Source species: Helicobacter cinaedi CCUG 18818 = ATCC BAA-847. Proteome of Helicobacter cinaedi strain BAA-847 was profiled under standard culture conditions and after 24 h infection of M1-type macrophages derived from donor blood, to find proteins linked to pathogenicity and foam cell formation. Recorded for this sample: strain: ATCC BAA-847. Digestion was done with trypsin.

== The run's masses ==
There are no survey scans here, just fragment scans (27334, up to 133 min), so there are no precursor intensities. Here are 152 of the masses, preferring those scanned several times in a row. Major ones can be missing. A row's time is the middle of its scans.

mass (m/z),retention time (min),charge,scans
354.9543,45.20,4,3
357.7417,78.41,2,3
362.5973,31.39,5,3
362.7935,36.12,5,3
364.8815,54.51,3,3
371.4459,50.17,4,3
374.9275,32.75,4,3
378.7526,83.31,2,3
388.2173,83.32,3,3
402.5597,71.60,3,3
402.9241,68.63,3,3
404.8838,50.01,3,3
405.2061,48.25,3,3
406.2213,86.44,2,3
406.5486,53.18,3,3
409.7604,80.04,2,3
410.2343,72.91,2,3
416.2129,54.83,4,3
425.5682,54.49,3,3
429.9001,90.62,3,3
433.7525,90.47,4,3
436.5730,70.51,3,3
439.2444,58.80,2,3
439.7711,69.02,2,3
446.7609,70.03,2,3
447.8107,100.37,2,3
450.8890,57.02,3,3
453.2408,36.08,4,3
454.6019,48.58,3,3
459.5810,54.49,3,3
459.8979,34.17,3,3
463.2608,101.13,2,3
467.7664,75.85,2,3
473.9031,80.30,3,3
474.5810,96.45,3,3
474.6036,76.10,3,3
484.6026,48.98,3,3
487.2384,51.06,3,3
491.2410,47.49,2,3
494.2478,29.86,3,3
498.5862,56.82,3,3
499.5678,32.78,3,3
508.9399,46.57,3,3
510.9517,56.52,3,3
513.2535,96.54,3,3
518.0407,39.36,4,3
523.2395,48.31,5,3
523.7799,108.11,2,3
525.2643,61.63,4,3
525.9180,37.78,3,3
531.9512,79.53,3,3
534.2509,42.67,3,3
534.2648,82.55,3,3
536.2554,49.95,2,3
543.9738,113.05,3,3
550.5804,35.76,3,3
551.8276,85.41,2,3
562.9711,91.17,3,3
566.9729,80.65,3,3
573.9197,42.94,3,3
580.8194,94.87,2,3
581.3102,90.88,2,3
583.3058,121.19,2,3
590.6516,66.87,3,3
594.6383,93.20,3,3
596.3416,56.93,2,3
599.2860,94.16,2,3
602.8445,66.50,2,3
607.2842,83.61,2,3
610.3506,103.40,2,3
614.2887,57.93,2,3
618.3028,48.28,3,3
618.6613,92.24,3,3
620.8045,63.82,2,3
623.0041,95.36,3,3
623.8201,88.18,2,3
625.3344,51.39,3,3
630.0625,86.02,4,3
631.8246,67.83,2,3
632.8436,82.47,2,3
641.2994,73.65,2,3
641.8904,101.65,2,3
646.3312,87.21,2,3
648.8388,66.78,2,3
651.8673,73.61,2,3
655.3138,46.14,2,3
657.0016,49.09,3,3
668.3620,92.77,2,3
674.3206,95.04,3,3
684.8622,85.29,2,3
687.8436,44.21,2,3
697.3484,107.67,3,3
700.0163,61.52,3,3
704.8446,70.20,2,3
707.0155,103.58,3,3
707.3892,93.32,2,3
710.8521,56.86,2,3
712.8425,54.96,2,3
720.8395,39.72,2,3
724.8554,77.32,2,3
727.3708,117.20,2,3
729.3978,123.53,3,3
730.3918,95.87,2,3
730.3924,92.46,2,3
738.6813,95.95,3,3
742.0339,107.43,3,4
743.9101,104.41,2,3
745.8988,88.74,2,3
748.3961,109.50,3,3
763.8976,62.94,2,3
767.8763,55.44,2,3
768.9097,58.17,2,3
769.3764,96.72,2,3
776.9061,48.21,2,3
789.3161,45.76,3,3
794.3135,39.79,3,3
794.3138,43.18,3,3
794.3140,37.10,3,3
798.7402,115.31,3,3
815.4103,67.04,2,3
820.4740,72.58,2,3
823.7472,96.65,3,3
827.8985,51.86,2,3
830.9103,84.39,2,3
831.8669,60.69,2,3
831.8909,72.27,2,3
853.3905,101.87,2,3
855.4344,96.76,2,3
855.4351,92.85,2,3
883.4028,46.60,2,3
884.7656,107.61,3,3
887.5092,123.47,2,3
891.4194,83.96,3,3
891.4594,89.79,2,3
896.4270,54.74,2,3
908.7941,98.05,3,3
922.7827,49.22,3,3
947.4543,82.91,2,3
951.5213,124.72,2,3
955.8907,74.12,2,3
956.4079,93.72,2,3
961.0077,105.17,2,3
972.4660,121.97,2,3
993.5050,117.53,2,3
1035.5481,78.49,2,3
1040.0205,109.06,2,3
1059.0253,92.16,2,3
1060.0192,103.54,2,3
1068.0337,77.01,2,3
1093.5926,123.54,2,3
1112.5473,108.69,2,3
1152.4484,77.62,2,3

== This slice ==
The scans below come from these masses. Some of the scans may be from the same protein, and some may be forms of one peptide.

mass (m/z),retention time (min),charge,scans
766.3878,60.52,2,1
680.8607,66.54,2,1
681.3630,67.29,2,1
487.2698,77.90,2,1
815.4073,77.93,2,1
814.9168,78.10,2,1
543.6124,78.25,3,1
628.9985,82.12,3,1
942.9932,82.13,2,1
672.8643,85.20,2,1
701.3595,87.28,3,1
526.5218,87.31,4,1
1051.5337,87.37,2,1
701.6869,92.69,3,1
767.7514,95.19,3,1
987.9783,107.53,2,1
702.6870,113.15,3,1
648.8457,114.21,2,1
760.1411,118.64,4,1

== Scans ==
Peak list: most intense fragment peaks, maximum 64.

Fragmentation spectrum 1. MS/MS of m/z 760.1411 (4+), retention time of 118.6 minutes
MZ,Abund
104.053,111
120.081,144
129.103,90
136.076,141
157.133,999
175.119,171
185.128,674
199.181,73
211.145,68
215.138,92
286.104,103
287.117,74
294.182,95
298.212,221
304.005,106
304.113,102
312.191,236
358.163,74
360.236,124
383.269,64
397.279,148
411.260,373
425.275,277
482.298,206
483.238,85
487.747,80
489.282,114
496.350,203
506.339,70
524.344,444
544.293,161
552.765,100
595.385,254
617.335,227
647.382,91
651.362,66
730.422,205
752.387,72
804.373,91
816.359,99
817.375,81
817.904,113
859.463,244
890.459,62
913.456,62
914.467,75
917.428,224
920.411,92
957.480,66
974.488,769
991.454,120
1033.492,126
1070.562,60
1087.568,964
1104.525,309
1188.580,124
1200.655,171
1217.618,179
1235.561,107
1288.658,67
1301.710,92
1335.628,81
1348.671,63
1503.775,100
What each peak is: 175.119 -> y1 +R, 360.236 -> y3 +GK, 489.282 -> y4 +E, 617.335 -> y5 +Q, 730.422 -> y6 +L, 859.463 -> y7 +E, 974.488 -> y8 +D, 487.747 -> y8 2+, 1087.568 -> y9 +L, 544.293 -> y9 2+, 1200.655 -> y10 +I, 1301.710 -> y11 +T, 651.362 -> y11 2+, 1503.775 -> y13 +SD, 752.387 -> y13 2+, 817.904 -> y14 2+ +M, 1188.580 -> y20 2+, 913.456 -> y23 3+ +AYQ, 185.128 -> b2 +AI, 298.212 -> b3 +I, 1288.658 -> b11, 957.480 -> y8-NH3, 1070.562 -> y9-NH3, 914.467 -> b8-NH3, 157.133 -> a2, 215.138 -> TI internal, 286.104 -> SDT-H2O internal, 304.113 -> SDT internal, 358.163 -> IDE internal, 104.053 -> imm M, 136.076 -> imm Y
Best candidate: AIIAYQDRIDELMSDTILDELQEGKR picked at isotope +2 - very high
Protein: Ribbon-helix-helix protein, CopG family (HCBAA847_0234, A0AAI8QG89)

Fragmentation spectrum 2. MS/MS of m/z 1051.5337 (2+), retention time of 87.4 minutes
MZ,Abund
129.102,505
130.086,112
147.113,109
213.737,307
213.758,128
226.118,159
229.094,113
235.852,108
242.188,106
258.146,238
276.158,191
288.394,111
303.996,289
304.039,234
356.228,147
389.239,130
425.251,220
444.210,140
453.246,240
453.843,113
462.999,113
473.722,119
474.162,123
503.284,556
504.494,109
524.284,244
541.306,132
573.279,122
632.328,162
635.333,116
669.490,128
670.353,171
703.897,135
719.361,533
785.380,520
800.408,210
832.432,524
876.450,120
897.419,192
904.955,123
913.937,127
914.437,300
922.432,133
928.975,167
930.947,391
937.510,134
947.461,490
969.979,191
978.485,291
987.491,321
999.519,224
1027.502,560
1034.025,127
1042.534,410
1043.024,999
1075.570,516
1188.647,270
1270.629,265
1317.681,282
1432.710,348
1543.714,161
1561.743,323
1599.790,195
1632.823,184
What each peak is: 147.113 -> y1 +K, 276.158 -> y2 +E, 389.239 -> y3 +L, 503.284 -> y4 +N, 632.328 -> y5 +E, 719.361 -> y6 +S, 832.432 -> y7 +L, 947.461 -> y8 +D, 1075.570 -> y9 +K, 1188.647 -> y10 +I, 1317.681 -> y11 +E, 1432.710 -> y12 +D, 1561.743 -> y13 +E, 1632.823 -> y14 +A, 930.947 -> y16 2+ +NN, 987.491 -> y17 2+ +L, 242.188 -> b2 +KL, 356.228 -> b3 +N, 541.306 -> b5 +NA, 670.353 -> b6 +E, 785.380 -> b7 +D, 914.437 -> b8 +E, 1027.502 -> b9 +I, 1270.629 -> b11 +KD, 1599.790 -> b14 +LSE, 800.408 -> b14 2+, 978.485 -> b17 2+ +NLE, 129.102 -> y1-H2O, 130.086 -> y1-NH3, 258.146 -> y2-H2O, 922.432 -> y16-NH3 2+, 453.246 -> b4-NH3, 524.284 -> b5-NH3, 904.955 -> b16-H2O 2+, 969.979 -> b17-NH3 2+, 999.519 -> a9, 1042.534 -> parent-H2O 2+, 1043.024 -> parent-NH3 2+, 229.094 -> NN internal, 444.210 -> LSEN internal
Best candidate: KLNNAEDEIKDLSENLEK - very high
Protein: Colicin V production protein (cvpA, A0AAI8MN90)

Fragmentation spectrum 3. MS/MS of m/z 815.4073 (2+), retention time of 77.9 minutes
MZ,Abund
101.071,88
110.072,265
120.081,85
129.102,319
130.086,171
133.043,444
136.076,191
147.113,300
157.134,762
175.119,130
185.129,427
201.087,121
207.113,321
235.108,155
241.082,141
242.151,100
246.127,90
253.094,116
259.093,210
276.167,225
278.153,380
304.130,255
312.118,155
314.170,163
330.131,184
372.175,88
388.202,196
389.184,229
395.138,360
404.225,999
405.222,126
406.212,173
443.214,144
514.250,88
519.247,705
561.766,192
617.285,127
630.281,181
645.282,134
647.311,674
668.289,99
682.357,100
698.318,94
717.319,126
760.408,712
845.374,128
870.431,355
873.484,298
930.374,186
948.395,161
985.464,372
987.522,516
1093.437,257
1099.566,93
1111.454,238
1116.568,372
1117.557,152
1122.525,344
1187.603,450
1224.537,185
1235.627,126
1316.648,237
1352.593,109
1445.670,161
What each peak is: 175.119 -> y1 +R, 276.167 -> y2 +T, 404.225 -> y3 +Q, 519.247 -> y4 +N[Deamidated], 647.311 -> y5 +Q, 873.484 -> y7 +LL, 987.522 -> y8 +N, 1116.568 -> y9 +E, 1187.603 -> y10 +A, 1316.648 -> y11 +E, 185.129 -> b2 +AI, 314.170 -> b3 +E, 443.214 -> b4 +E, 514.250 -> b5 +A, 870.431 -> b8 +ENL, 630.281 -> y5-NH3, 157.134 -> a2, 201.087 -> EA internal, 241.082 -> EE-H2O internal, 242.151 -> LQ internal, 259.093 -> EE internal, 312.118 -> EEA-H2O internal, 330.131 -> EEA internal, 372.175 -> IEE internal, 101.071 -> imm Q
Best candidate: AIEEAENLLQN[Deamidated]QTR - very high
Protein: Colicin V production protein (cvpA, A0AAI8MN90)

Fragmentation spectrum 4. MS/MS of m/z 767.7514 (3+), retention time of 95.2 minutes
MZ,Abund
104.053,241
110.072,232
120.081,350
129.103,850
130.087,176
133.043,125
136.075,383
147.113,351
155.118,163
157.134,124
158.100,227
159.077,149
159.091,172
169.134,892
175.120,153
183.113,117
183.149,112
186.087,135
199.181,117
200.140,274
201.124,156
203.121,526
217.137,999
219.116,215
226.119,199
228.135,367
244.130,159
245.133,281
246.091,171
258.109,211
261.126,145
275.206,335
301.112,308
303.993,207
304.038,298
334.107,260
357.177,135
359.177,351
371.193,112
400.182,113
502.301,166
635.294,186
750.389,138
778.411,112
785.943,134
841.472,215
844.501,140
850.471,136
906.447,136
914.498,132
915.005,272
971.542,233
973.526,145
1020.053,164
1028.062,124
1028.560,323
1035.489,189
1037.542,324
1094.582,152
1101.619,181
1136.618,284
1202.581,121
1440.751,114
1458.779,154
What each peak is: 147.113 -> y1 +K, 275.206 -> y2 +K, 844.501 -> y7, 973.526 -> y8 +E, 1101.619 -> y9 +K, 785.943 -> y13 2+, 914.498 -> y15 2+ +EQ, 1028.062 -> y17 2+ +NL, 245.133 -> b2 +IM, 359.177 -> b3 +N, 129.103 -> y1-H2O, 130.087 -> y1-NH3, 1440.751 -> y12-NH3, 841.472 -> y14-NH3 2+, 217.137 -> a2, 357.177 -> NLE internal, 371.193 -> LEQ internal, 104.053 -> imm M, 915.005 -> y15 2+ 13C, 1028.560 -> y17 2+ 13C
Best candidate: IMNLEQIQEVKENLNLDKK picked at isotope +2 - very high
Protein: Colicin V production protein (cvpA, A0AAI8MN90)

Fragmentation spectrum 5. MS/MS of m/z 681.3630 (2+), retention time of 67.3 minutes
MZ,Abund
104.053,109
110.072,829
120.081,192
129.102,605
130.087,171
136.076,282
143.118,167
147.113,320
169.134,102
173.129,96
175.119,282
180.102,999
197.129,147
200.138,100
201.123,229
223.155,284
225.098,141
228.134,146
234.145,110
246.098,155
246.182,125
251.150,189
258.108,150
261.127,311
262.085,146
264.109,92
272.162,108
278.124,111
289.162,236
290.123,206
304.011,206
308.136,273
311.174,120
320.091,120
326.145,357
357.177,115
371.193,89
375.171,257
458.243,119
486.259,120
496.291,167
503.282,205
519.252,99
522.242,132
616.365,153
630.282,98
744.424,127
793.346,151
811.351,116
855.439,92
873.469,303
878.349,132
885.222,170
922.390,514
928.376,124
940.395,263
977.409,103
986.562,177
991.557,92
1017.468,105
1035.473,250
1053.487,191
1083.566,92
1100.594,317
What each peak is: 147.113 -> y1 +K, 246.182 -> y2 +V, 503.282 -> y4 +QE, 616.365 -> y5 +I, 744.424 -> y6 +Q, 873.469 -> y7 +E, 986.562 -> y8 +L, 1100.594 -> y9 +N, 261.127 -> b2 +IM[Oxidation], 375.171 -> b3 +N, 129.102 -> y1-H2O, 130.087 -> y1-NH3, 486.259 -> y4-NH3, 1083.566 -> y9-NH3, 197.129 -> b2-CH4SO, 311.174 -> b3-CH4SO, 357.177 -> NLE internal, 371.193 -> LEQ internal, 104.053 -> imm M
Best candidate: IM[Oxidation]NLEQIQEVK picked at isotope +1 - very high
Protein: Colicin V production protein (cvpA, A0AAI8MN90)

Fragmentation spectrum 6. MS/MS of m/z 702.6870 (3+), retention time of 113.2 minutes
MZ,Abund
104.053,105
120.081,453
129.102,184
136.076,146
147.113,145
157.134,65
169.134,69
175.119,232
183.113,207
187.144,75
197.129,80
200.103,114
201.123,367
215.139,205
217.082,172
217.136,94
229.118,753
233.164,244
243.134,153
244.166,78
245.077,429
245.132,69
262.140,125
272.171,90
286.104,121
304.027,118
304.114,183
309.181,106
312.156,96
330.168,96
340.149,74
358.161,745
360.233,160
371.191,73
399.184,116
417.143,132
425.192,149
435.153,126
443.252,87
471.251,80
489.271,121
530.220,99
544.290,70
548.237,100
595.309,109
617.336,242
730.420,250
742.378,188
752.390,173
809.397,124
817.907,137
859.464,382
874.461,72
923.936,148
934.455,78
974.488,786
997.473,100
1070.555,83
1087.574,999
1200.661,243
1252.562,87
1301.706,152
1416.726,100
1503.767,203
What each peak is: 175.119 -> y1 +R, 360.233 -> y3 +GK, 617.336 -> y5 +QE, 730.420 -> y6 +L, 859.464 -> y7 +E, 974.488 -> y8 +D, 1087.574 -> y9 +L, 544.290 -> y9 2+, 1200.661 -> y10 +I, 1301.706 -> y11 +T, 1416.726 -> y12 +D, 1503.767 -> y13 +S, 752.390 -> y13 2+, 817.907 -> y14 2+ +M, 229.118 -> b2 +ID, 358.161 -> b3 +E, 471.251 -> b4 +L, 1070.555 -> y9-NH3, 809.397 -> y14-NH3 2+, 340.149 -> b3-H2O, 201.123 -> a2, 330.168 -> a3, 443.252 -> a4, 187.144 -> TI-CO internal, 197.129 -> TI-H2O internal, 215.139 -> TI internal, 217.082 -> DT internal, 217.136 -> LM-CO internal, 243.134 -> EL internal, 245.077 -> DE internal, 245.132 -> LM internal, 286.104 -> SDT-H2O internal, 304.114 -> SDT internal, 371.191 -> ELQ internal, 435.153 -> MSDT internal, 104.053 -> imm M
Best candidate: IDELMSDTILDELQEGKR picked at isotope +1 - very high
Protein: Ribbon-helix-helix protein, CopG family (HCBAA847_0234, A0AAI8QG89)

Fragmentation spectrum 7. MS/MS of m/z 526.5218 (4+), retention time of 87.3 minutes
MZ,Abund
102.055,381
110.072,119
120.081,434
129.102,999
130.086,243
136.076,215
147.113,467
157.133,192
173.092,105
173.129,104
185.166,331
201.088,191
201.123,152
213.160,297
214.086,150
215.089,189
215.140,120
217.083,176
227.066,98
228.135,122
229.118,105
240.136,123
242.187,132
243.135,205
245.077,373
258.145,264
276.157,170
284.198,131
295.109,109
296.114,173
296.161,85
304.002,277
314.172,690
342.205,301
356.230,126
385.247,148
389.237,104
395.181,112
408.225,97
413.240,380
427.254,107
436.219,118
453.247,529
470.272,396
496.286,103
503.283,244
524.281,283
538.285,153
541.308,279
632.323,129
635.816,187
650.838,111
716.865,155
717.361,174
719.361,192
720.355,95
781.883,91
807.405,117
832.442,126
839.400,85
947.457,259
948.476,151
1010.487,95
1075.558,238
What each peak is: 147.113 -> y1 +K, 276.157 -> y2 +E, 389.237 -> y3 +L, 503.283 -> y4 +N, 632.323 -> y5 +E, 719.361 -> y6 +S, 832.442 -> y7 +L, 947.457 -> y8 +D, 1075.558 -> y9 +K, 538.285 -> y9 2+, 716.865 -> y12 2+ +DEI, 242.187 -> b2 +KL, 356.230 -> b3 +N, 470.272 -> b4 +N, 541.308 -> b5 +A, 635.816 -> b11 2+, 129.102 -> y1-H2O, 130.086 -> y1-NH3, 258.145 -> y2-H2O, 650.838 -> y11-NH3 2+, 453.247 -> b4-NH3, 524.281 -> b5-NH3, 1010.487 -> b9-NH3, 102.055 -> imm E, 717.361 -> y12 2+ 13C
Best candidate: KLNNAEDEIKDLSENLEK picked at isotope +1 - very high
Protein: Colicin V production protein (cvpA, A0AAI8MN90)

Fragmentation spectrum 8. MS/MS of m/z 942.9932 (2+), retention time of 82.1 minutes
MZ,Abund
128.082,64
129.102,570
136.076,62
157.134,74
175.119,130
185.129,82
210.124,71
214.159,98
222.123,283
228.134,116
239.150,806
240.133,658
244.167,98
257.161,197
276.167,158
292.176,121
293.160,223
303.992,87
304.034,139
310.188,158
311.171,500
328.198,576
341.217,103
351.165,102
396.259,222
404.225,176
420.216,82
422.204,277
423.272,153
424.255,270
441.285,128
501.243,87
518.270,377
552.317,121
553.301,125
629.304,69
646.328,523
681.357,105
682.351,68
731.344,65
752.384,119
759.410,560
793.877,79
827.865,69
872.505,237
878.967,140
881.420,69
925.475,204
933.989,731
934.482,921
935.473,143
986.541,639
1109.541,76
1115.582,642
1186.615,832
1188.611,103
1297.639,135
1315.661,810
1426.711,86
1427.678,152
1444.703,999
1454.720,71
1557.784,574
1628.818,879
Compared with scan 3, the neutral mass is about 255.17 Da heavier. Recurring here: that scan's y1, y2 and y3.
What each peak is: 175.119 -> y1 +R, 276.167 -> y2 +T, 404.225 -> y3 +Q, 518.270 -> y4 +N, 646.328 -> y5 +Q, 759.410 -> y6 +L, 872.505 -> y7 +L, 986.541 -> y8 +N, 1115.582 -> y9 +E, 1186.615 -> y10 +A, 1315.661 -> y11 +E, 1444.703 -> y12 +E, 1557.784 -> y13 +I, 1628.818 -> y14 +A, 878.967 -> y15 2+ +K, 257.161 -> b2 +QK, 328.198 -> b3 +A, 441.285 -> b4 +I, 501.243 -> y4-NH3, 629.304 -> y5-NH3, 1297.639 -> y11-H2O, 1426.711 -> y12-H2O, 1427.678 -> y12-NH3, 239.150 -> b2-H2O, 240.133 -> b2-NH3, 310.188 -> b3-H2O, 311.171 -> b3-NH3, 423.272 -> b4-H2O, 424.255 -> b4-NH3, 552.317 -> b5-H2O, 553.301 -> b5-NH3, 681.357 -> b6-H2O, 682.351 -> b6-NH3, 752.384 -> b7-H2O, 1109.541 -> b10-NH3, 933.989 -> parent-H2O 2+, 934.482 -> parent-NH3 2+, 157.134 -> AI-CO internal, 185.129 -> AI internal, 228.134 -> NL internal, 341.217 -> NLL internal
Best candidate: QKAIEEAENLLQNQTR - very high
Protein: Colicin V production protein (cvpA, A0AAI8MN90)

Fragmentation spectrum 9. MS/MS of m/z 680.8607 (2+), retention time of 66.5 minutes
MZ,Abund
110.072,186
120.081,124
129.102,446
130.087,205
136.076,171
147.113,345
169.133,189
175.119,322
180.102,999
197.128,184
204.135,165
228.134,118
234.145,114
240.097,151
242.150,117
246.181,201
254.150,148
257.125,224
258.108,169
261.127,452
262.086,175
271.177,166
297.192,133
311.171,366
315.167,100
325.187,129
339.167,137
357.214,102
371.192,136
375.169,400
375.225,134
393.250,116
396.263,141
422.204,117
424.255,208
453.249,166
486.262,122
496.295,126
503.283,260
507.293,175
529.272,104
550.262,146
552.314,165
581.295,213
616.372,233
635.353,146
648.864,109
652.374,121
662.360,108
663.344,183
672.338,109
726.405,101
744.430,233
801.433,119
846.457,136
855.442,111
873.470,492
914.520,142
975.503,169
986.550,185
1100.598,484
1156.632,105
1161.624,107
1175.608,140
What each peak is: 147.113 -> y1 +K, 246.181 -> y2 +V, 375.225 -> y3 +E, 503.283 -> y4 +Q, 616.372 -> y5 +I, 744.430 -> y6 +Q, 873.470 -> y7 +E, 986.550 -> y8 +L, 1100.598 -> y9 +N, 261.127 -> b2 +IM[Oxidation], 375.169 -> b3 +N, 129.102 -> y1-H2O, 130.087 -> y1-NH3, 357.214 -> y3-H2O, 486.262 -> y4-NH3, 726.405 -> y6-H2O, 197.128 -> b2-CH4SO, 311.171 -> b3-CH4SO, 424.255 -> b4-CH4SO, 648.864 -> parent-CH4SO 2+, 672.338 -> parent-NH3 2+, 371.192 -> LEQ internal
Best candidate: IM[Oxidation]NLEQIQEVK - very high
Protein: Colicin V production protein (cvpA, A0AAI8MN90)

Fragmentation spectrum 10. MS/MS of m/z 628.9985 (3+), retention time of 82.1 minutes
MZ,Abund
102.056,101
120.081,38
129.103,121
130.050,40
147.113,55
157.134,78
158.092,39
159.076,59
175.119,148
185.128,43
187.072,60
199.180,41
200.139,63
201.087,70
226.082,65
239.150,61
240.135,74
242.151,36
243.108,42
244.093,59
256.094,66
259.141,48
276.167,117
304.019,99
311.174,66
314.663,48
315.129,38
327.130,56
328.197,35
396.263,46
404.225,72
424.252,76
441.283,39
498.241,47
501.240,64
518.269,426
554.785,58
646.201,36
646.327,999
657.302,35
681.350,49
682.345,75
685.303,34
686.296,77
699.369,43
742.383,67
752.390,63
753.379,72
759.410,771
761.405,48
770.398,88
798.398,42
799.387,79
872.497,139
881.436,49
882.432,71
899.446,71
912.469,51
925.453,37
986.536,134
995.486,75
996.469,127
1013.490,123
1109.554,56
Same neutral mass as scan 8, at another charge and at about the same time. The peaks in common include that scan's y1, y2, y3, y4, y5, y6, y7 and y8.
What each peak is: 175.119 -> y1 +R, 276.167 -> y2 +T, 404.225 -> y3 +Q, 518.269 -> y4 +N, 646.327 -> y5 +Q, 759.410 -> y6 +L, 872.497 -> y7 +L, 986.536 -> y8 +N, 328.197 -> b3 +QKA, 441.283 -> b4 +I, 699.369 -> b6 +EE, 770.398 -> b7 +A, 899.446 -> b8 +E, 1013.490 -> b9 +N, 158.092 -> y1-NH3, 259.141 -> y2-NH3, 501.240 -> y4-NH3, 314.663 -> y5-H2O 2+, 742.383 -> y6-NH3, 239.150 -> b2-H2O, 240.135 -> b2-NH3, 311.174 -> b3-NH3, 424.252 -> b4-NH3, 681.350 -> b6-H2O, 682.345 -> b6-NH3, 752.390 -> b7-H2O, 753.379 -> b7-NH3, 881.436 -> b8-H2O, 995.486 -> b9-H2O, 996.469 -> b9-NH3, 498.241 -> b9-H2O 2+, 1109.554 -> b10-NH3, 554.785 -> b10-H2O 2+, 157.134 -> AI-CO internal, 185.128 -> AI internal, 200.139 -> KA internal, 201.087 -> EA internal, 226.082 -> EN-H2O internal, 242.151 -> LQ internal, 243.108 -> QN internal, 244.093 -> EN internal, 315.129 -> AEN internal, 102.056 -> imm E
Best candidate: QKAIEEAENLLQNQTR - very high
Protein: Colicin V production protein (cvpA, A0AAI8MN90)

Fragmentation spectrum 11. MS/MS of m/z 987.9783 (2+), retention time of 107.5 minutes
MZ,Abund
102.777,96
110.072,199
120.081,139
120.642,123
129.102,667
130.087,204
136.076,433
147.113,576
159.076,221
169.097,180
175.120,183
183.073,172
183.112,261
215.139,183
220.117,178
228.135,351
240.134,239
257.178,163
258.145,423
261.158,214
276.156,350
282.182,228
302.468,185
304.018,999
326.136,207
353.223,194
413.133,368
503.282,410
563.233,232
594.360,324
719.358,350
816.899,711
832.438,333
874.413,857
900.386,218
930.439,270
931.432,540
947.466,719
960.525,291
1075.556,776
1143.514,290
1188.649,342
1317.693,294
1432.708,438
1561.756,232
Compared with scan 2, the neutral mass is about 127.11 Da lighter. Recurring here: that scan's y6, y7, y8, y9, y10, y11, y12 and y13. Moved by the same mass: that scan's b9 to 900.386 (b8 here), b11 to 1143.514 (b10 here).
What each peak is: 147.113 -> y1 +K, 276.156 -> y2 +E, 503.282 -> y4 +NL, 719.358 -> y6 +SE, 832.438 -> y7 +L, 947.466 -> y8 +D, 1075.556 -> y9 +K, 1188.649 -> y10 +I, 1317.693 -> y11 +E, 1432.708 -> y12 +D, 1561.756 -> y13 +E, 816.899 -> y14 2+ +A, 874.413 -> y15 2+ +N[Deamidated], 931.432 -> y16 2+ +N, 228.135 -> b2 +LN, 900.386 -> b8, 1143.514 -> b10 +KD, 129.102 -> y1-H2O, 130.087 -> y1-NH3, 258.145 -> y2-H2O, 930.439 -> y8-NH3, 326.136 -> b3-NH3
Best candidate: LNN[Deamidated]AEDEIKDLSENLEK - very high
Protein: Colicin V production protein (cvpA, A0AAI8MN90)

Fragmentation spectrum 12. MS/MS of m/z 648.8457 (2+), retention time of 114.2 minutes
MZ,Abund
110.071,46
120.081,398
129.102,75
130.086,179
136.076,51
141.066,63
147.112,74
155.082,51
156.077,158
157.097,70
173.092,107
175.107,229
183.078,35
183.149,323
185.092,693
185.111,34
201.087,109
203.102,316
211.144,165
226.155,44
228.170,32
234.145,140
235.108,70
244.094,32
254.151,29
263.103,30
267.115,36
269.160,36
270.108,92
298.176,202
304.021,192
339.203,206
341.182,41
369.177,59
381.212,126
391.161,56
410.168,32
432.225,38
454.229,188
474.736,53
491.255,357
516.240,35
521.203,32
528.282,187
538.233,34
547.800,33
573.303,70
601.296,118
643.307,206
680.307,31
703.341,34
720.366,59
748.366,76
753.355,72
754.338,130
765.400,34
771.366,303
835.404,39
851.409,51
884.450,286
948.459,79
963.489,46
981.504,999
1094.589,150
What each peak is: 147.112 -> y1 +K, 234.145 -> y2 +S, 381.212 -> y3 +F, 528.282 -> y4 +F, 643.307 -> y5 +D, 771.366 -> y6 +Q, 884.450 -> y7 +L, 981.504 -> y8 +P, 491.255 -> y8 2+, 1094.589 -> y9 +L, 547.800 -> y9 2+, 203.102 -> b2 +TT, 129.102 -> y1-H2O, 130.086 -> y1-NH3, 753.355 -> y6-H2O, 754.338 -> y6-NH3, 963.489 -> y8-H2O, 185.092 -> b2-H2O, 298.176 -> b3-H2O, 175.107 -> a2, 183.149 -> LP-CO internal, 211.144 -> LP internal, 235.108 -> FS internal, 244.094 -> QD internal, 263.103 -> DF internal, 339.203 -> PLQ internal, 391.161 -> QDF internal, 410.168 -> DFF internal, 454.229 -> PLQD internal, 538.233 -> QDFF internal, 601.296 -> PLQDF internal, 748.366 -> PLQDFF internal, 120.081 -> imm F
Best candidate: TTLPLQDFFSK - very high
Protein: Ribbon-helix-helix protein, CopG family (HCBAA847_0234, A0AAI8QG89)

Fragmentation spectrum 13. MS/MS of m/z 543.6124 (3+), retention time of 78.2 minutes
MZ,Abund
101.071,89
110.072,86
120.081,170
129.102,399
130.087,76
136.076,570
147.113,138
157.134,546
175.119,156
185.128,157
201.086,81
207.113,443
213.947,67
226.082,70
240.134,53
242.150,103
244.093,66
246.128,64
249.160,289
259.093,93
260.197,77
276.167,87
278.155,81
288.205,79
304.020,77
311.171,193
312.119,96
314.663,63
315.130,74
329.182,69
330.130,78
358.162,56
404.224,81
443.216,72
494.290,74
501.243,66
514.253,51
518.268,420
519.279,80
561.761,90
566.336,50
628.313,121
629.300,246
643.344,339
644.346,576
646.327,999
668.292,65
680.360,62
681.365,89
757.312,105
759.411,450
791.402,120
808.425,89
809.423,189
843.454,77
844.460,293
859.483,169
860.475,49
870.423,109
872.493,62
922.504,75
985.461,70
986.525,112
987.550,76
Compared with scan 3, the neutral mass is about 0.98 Da lighter. Recurring here: scan 3's b2, b4, b5, b8, y1, y2 and y3. Moved by the same mass: that scan's y4 to 518.268, y5 to 646.327, y7 to 872.493, y8 to 986.525.
What each peak is: 175.119 -> y1 +R, 276.167 -> y2 +T, 404.224 -> y3 +Q, 518.268 -> y4 +N, 646.327 -> y5 +Q, 759.411 -> y6 +L, 872.493 -> y7 +L, 986.525 -> y8 +N, 185.128 -> b2 +AI, 443.216 -> b4 +EE, 514.253 -> b5 +A, 870.423 -> b8 +ENL, 501.243 -> y4-NH3, 628.313 -> y5-H2O, 629.300 -> y5-NH3, 314.663 -> y5-H2O 2+, 157.134 -> a2, 312.119 -> EEA-H2O internal, 315.130 -> AEN internal, 330.130 -> EEA internal, 101.071 -> imm Q
Best candidate: AIEEAENLLQNQTR - very high
Protein: Colicin V production protein (cvpA, A0AAI8MN90)
Apparently also in the isolation window: GAISIPEEIR (2+, m/z 542.80): 242.150 -> b3, 288.205 -> y2, 329.182 -> b4, 643.344 -> y5, 843.454 -> y7

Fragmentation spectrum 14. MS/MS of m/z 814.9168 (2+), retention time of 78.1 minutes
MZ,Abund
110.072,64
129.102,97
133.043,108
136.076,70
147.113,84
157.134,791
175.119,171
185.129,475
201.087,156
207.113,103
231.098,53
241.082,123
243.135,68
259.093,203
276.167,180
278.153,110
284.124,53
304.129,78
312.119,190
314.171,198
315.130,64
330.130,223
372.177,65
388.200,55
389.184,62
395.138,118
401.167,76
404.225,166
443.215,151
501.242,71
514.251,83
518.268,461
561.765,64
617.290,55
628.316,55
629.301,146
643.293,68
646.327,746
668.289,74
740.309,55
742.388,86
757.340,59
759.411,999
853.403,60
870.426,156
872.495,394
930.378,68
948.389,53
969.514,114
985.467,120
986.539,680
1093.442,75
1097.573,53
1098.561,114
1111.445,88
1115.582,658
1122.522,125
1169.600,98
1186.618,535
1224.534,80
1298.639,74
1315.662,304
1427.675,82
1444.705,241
Same neutral mass as scan 13, at another charge and at about the same time. The peaks in common include that scan's y1, y2, y3, y4, y5, y6, y7 and y8.
What each peak is: 175.119 -> y1 +R, 276.167 -> y2 +T, 404.225 -> y3 +Q, 518.268 -> y4 +N, 646.327 -> y5 +Q, 759.411 -> y6 +L, 872.495 -> y7 +L, 986.539 -> y8 +N, 1115.582 -> y9 +E, 1186.618 -> y10 +A, 1315.662 -> y11 +E, 1444.705 -> y12 +E, 185.129 -> b2 +AI, 314.171 -> b3 +E, 443.215 -> b4 +E, 514.251 -> b5 +A, 643.293 -> b6 +E, 757.340 -> b7 +N, 870.426 -> b8 +L, 501.242 -> y4-NH3, 628.316 -> y5-H2O, 629.301 -> y5-NH3, 742.388 -> y6-NH3, 969.514 -> y8-NH3, 1097.573 -> y9-H2O, 1098.561 -> y9-NH3, 1169.600 -> y10-NH3, 1298.639 -> y11-NH3, 1427.675 -> y12-NH3, 740.309 -> b7-NH3, 853.403 -> b8-NH3, 157.134 -> a2, 201.087 -> EA internal, 231.098 -> EE-CO internal, 241.082 -> EE-H2O internal, 243.135 -> IE internal, 259.093 -> EE internal, 312.119 -> EEA-H2O internal, 315.130 -> AEN internal, 330.130 -> EEA internal, 372.177 -> IEE internal
Best candidate: AIEEAENLLQNQTR - very high
Protein: Colicin V production protein (cvpA, A0AAI8MN90)
Apparently also in the isolation window: SFC[Carbamidomethyl]LHDSTYLQMK (2+, m/z 815.37): 147.113 -> y1, 278.153 -> y2, 395.138 -> b3, 948.389 -> b8, 985.467 -> y8, 1111.445 -> b9, 1122.522 -> y9, 1224.534 -> b10

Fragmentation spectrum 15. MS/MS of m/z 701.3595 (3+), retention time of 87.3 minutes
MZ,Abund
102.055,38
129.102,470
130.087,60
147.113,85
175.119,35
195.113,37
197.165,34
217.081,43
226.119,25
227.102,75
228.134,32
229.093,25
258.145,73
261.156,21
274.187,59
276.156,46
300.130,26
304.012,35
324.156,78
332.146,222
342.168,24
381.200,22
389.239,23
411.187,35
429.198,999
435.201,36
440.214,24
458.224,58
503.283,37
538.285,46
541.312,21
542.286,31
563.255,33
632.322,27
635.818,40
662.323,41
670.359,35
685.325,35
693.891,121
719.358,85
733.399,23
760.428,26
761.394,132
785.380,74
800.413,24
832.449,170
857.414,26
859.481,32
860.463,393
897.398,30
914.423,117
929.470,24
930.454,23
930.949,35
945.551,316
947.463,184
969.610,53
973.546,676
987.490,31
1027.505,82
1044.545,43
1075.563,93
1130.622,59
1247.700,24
Same neutral mass as scan 2, at another charge and at about the same time. Recurring here: scan 2's y4, y5, y6, y7, y8, y9, y16 2+ and y17 2+.
What each peak is: 147.113 -> y1 +K, 276.156 -> y2 +E, 389.239 -> y3 +L, 503.283 -> y4 +N, 632.322 -> y5 +E, 719.358 -> y6 +S, 832.449 -> y7 +L, 947.463 -> y8 +D, 1075.563 -> y9 +K, 538.285 -> y9 2+, 930.949 -> y16 2+, 987.490 -> y17 2+ +L, 541.312 -> b5, 670.359 -> b6 +E, 785.380 -> b7 +D, 914.423 -> b8 +E, 1027.505 -> b9 +I, 635.818 -> b11 2+ +KD, 857.414 -> b15 2+, 129.102 -> y1-H2O, 130.087 -> y1-NH3, 258.145 -> y2-H2O, 929.470 -> y8-H2O, 930.454 -> y8-NH3, 897.398 -> b8-NH3, 300.130 -> NNA internal, 102.055 -> imm E
Best candidate: KLNNAEDEIKDLSENLEK - very high
Protein: Colicin V production protein (cvpA, A0AAI8MN90)
Apparently also in the isolation window: NRYEVVVLPPES (2+, m/z 701.37): 332.146 -> y3, 429.198 -> y4, 542.286 -> y5, 563.255 -> b4, 662.323 -> b5, 761.394 -> b6, 860.463 -> b7, 973.546 -> b8

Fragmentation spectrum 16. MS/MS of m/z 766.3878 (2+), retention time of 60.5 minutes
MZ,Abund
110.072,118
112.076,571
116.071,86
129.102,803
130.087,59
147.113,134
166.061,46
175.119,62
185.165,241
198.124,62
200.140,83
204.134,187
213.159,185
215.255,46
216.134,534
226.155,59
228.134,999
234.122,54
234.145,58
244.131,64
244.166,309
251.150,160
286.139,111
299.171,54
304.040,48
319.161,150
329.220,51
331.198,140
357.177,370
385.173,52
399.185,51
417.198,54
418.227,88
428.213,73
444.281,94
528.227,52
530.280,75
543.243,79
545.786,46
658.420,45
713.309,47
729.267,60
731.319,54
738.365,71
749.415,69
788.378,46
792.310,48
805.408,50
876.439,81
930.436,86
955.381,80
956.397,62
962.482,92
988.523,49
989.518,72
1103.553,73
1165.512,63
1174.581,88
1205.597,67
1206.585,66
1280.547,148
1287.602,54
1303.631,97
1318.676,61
What each peak is: no assignments
Best candidate: none found

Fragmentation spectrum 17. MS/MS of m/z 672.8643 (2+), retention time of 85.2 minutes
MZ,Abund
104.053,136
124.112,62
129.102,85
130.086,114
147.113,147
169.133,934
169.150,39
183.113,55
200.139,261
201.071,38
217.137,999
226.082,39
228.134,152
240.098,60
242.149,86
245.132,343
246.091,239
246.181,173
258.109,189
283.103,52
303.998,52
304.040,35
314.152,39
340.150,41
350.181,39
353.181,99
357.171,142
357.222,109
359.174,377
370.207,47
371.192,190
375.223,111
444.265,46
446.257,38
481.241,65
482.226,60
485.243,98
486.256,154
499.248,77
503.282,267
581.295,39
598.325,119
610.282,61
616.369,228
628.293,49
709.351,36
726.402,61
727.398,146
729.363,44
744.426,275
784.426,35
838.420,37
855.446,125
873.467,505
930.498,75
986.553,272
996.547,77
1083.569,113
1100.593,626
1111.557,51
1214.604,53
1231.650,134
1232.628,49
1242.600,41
Against scan 9, the neutral mass is about 15.99 Da lighter. Recurring here: scan 9's y2, y3, y4, y5, y6, y7, y8 and y9. Moved by the same mass: scan 9's b2 to 245.132, b3 to 359.174.
What each peak is: 147.113 -> y1 +K, 246.181 -> y2 +V, 375.223 -> y3 +E, 503.282 -> y4 +Q, 616.369 -> y5 +I, 744.426 -> y6 +Q, 873.467 -> y7 +E, 986.553 -> y8 +L, 1100.593 -> y9 +N, 245.132 -> b2 +IM, 359.174 -> b3 +N, 729.363 -> b6 +LEQ, 129.102 -> y1-H2O, 130.086 -> y1-NH3, 486.256 -> y4-NH3, 727.398 -> y6-NH3, 1083.569 -> y9-NH3, 1214.604 -> y10-NH3, 217.137 -> a2, 200.139 -> NL-CO internal, 228.134 -> NL internal, 240.098 -> EQ-H2O internal, 242.149 -> QI internal, 246.091 -> MN internal, 258.109 -> EQ internal, 353.181 -> LEQ-H2O internal, 370.207 -> QIQ internal, 371.192 -> LEQ internal, 499.248 -> EQIQ internal, 104.053 -> imm M
Best candidate: IMNLEQIQEVK - very high
Protein: Colicin V production protein (cvpA, A0AAI8MN90)

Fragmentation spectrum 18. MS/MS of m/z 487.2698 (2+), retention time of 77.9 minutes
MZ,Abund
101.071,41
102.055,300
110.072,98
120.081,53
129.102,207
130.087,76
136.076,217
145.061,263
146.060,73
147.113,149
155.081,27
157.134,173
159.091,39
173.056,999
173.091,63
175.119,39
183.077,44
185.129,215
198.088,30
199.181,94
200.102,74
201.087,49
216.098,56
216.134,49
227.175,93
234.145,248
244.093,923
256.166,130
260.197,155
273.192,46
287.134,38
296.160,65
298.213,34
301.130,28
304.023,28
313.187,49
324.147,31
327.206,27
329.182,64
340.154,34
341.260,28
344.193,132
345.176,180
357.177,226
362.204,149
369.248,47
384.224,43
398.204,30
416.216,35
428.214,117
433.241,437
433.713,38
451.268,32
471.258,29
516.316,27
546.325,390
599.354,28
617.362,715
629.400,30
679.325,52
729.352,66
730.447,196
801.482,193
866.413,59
What each peak is: no assignments
Best candidate: not identified

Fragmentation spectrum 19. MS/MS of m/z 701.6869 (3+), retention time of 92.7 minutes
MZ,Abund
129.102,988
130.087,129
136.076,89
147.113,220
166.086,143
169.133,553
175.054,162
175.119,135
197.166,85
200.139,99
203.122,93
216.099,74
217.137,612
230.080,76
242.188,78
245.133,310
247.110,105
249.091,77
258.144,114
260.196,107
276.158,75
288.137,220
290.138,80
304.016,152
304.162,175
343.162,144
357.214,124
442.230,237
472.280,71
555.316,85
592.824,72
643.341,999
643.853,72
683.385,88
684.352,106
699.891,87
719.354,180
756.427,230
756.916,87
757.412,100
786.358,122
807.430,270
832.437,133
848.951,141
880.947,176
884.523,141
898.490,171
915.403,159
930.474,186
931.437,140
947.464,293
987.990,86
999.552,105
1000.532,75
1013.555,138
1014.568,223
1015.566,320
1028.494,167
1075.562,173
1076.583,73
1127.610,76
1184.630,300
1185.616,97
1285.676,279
Relative to scan 15, the neutral mass is about 0.98 Da heavier. The peaks in common include scan 15's y1, y2, y6, y7, y8 and y9. Moved by the same mass, divided by the ion's charge: scan 15's b7 to 786.358, b8 to 915.403, b9 to 1028.494, y16 2+ to 931.437, y17 2+ to 987.990.
What each peak is: 147.113 -> y1 +K, 276.158 -> y2 +E, 719.354 -> y6, 832.437 -> y7 +L, 947.464 -> y8 +D, 1075.562 -> y9 +K, 931.437 -> y16 2+, 987.990 -> y17 2+ +L, 242.188 -> b2 +KL, 357.214 -> b3 +N[Deamidated], 786.358 -> b7, 915.403 -> b8 +E, 1028.494 -> b9 +I, 129.102 -> y1-H2O, 130.087 -> y1-NH3, 258.144 -> y2-H2O
Best candidate: KLN[Deamidated]NAEDEIKDLSENLEK - moderate or KLNN[Deamidated]AEDEIKDLSENLEK - very low
The peaks do not settle the modification site.
Protein: Colicin V production protein (cvpA, A0AAI8MN90)

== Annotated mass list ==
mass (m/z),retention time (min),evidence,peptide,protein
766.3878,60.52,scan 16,unlabelled,-
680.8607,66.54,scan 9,IM[Oxidation]NLEQIQEVK,cvpA
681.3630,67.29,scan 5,IM[Oxidation]NLEQIQEVK picked at isotope +1,cvpA
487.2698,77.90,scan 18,unlabelled,-
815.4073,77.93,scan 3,AIEEAENLLQN[Deamidated]QTR,cvpA
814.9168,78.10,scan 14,AIEEAENLLQNQTR,cvpA
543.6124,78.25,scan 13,AIEEAENLLQNQTR,cvpA
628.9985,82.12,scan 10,QKAIEEAENLLQNQTR,cvpA
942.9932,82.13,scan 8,QKAIEEAENLLQNQTR,cvpA
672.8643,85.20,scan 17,IMNLEQIQEVK,cvpA
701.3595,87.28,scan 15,KLNNAEDEIKDLSENLEK,cvpA
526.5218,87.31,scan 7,KLNNAEDEIKDLSENLEK picked at isotope +1,cvpA
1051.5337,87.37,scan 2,KLNNAEDEIKDLSENLEK,cvpA
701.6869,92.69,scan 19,KLN[Deamidated]NAEDEIKDLSENLEK (site uncertain),cvpA
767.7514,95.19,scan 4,IMNLEQIQEVKENLNLDKK picked at isotope +2,cvpA
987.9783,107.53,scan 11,LNN[Deamidated]AEDEIKDLSENLEK,cvpA
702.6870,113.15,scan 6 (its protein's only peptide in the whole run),IDELMSDTILDELQEGKR picked at isotope +1,"Ribbon-helix-helix protein, CopG family (A0AAI8QG89) (rests on one peptide)"
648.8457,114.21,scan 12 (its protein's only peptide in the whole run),TTLPLQDFFSK,"Ribbon-helix-helix protein, CopG family (A0AAI8QG89) (rests on one peptide)"
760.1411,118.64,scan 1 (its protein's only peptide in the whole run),AIIAYQDRIDELMSDTILDELQEGKR picked at isotope +2,"Ribbon-helix-helix protein, CopG family (A0AAI8QG89) (rests on one peptide)"

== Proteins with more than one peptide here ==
- Scans 1, 6 and 12: 3 peptides of Ribbon-helix-helix protein, CopG family (HCBAA847_0234, A0AAI8QG89). These scans cover residues 35-71 of its 77 residues.
- Scans 2, 3, 4, 5, 7, 8, 9, 10, 11, 13, 14, 15, 17 and 19: 6 peptides of Colicin V production protein (cvpA, A0AAI8MN90). These scans cover residues 157-192 and 195-210 of its 227 residues.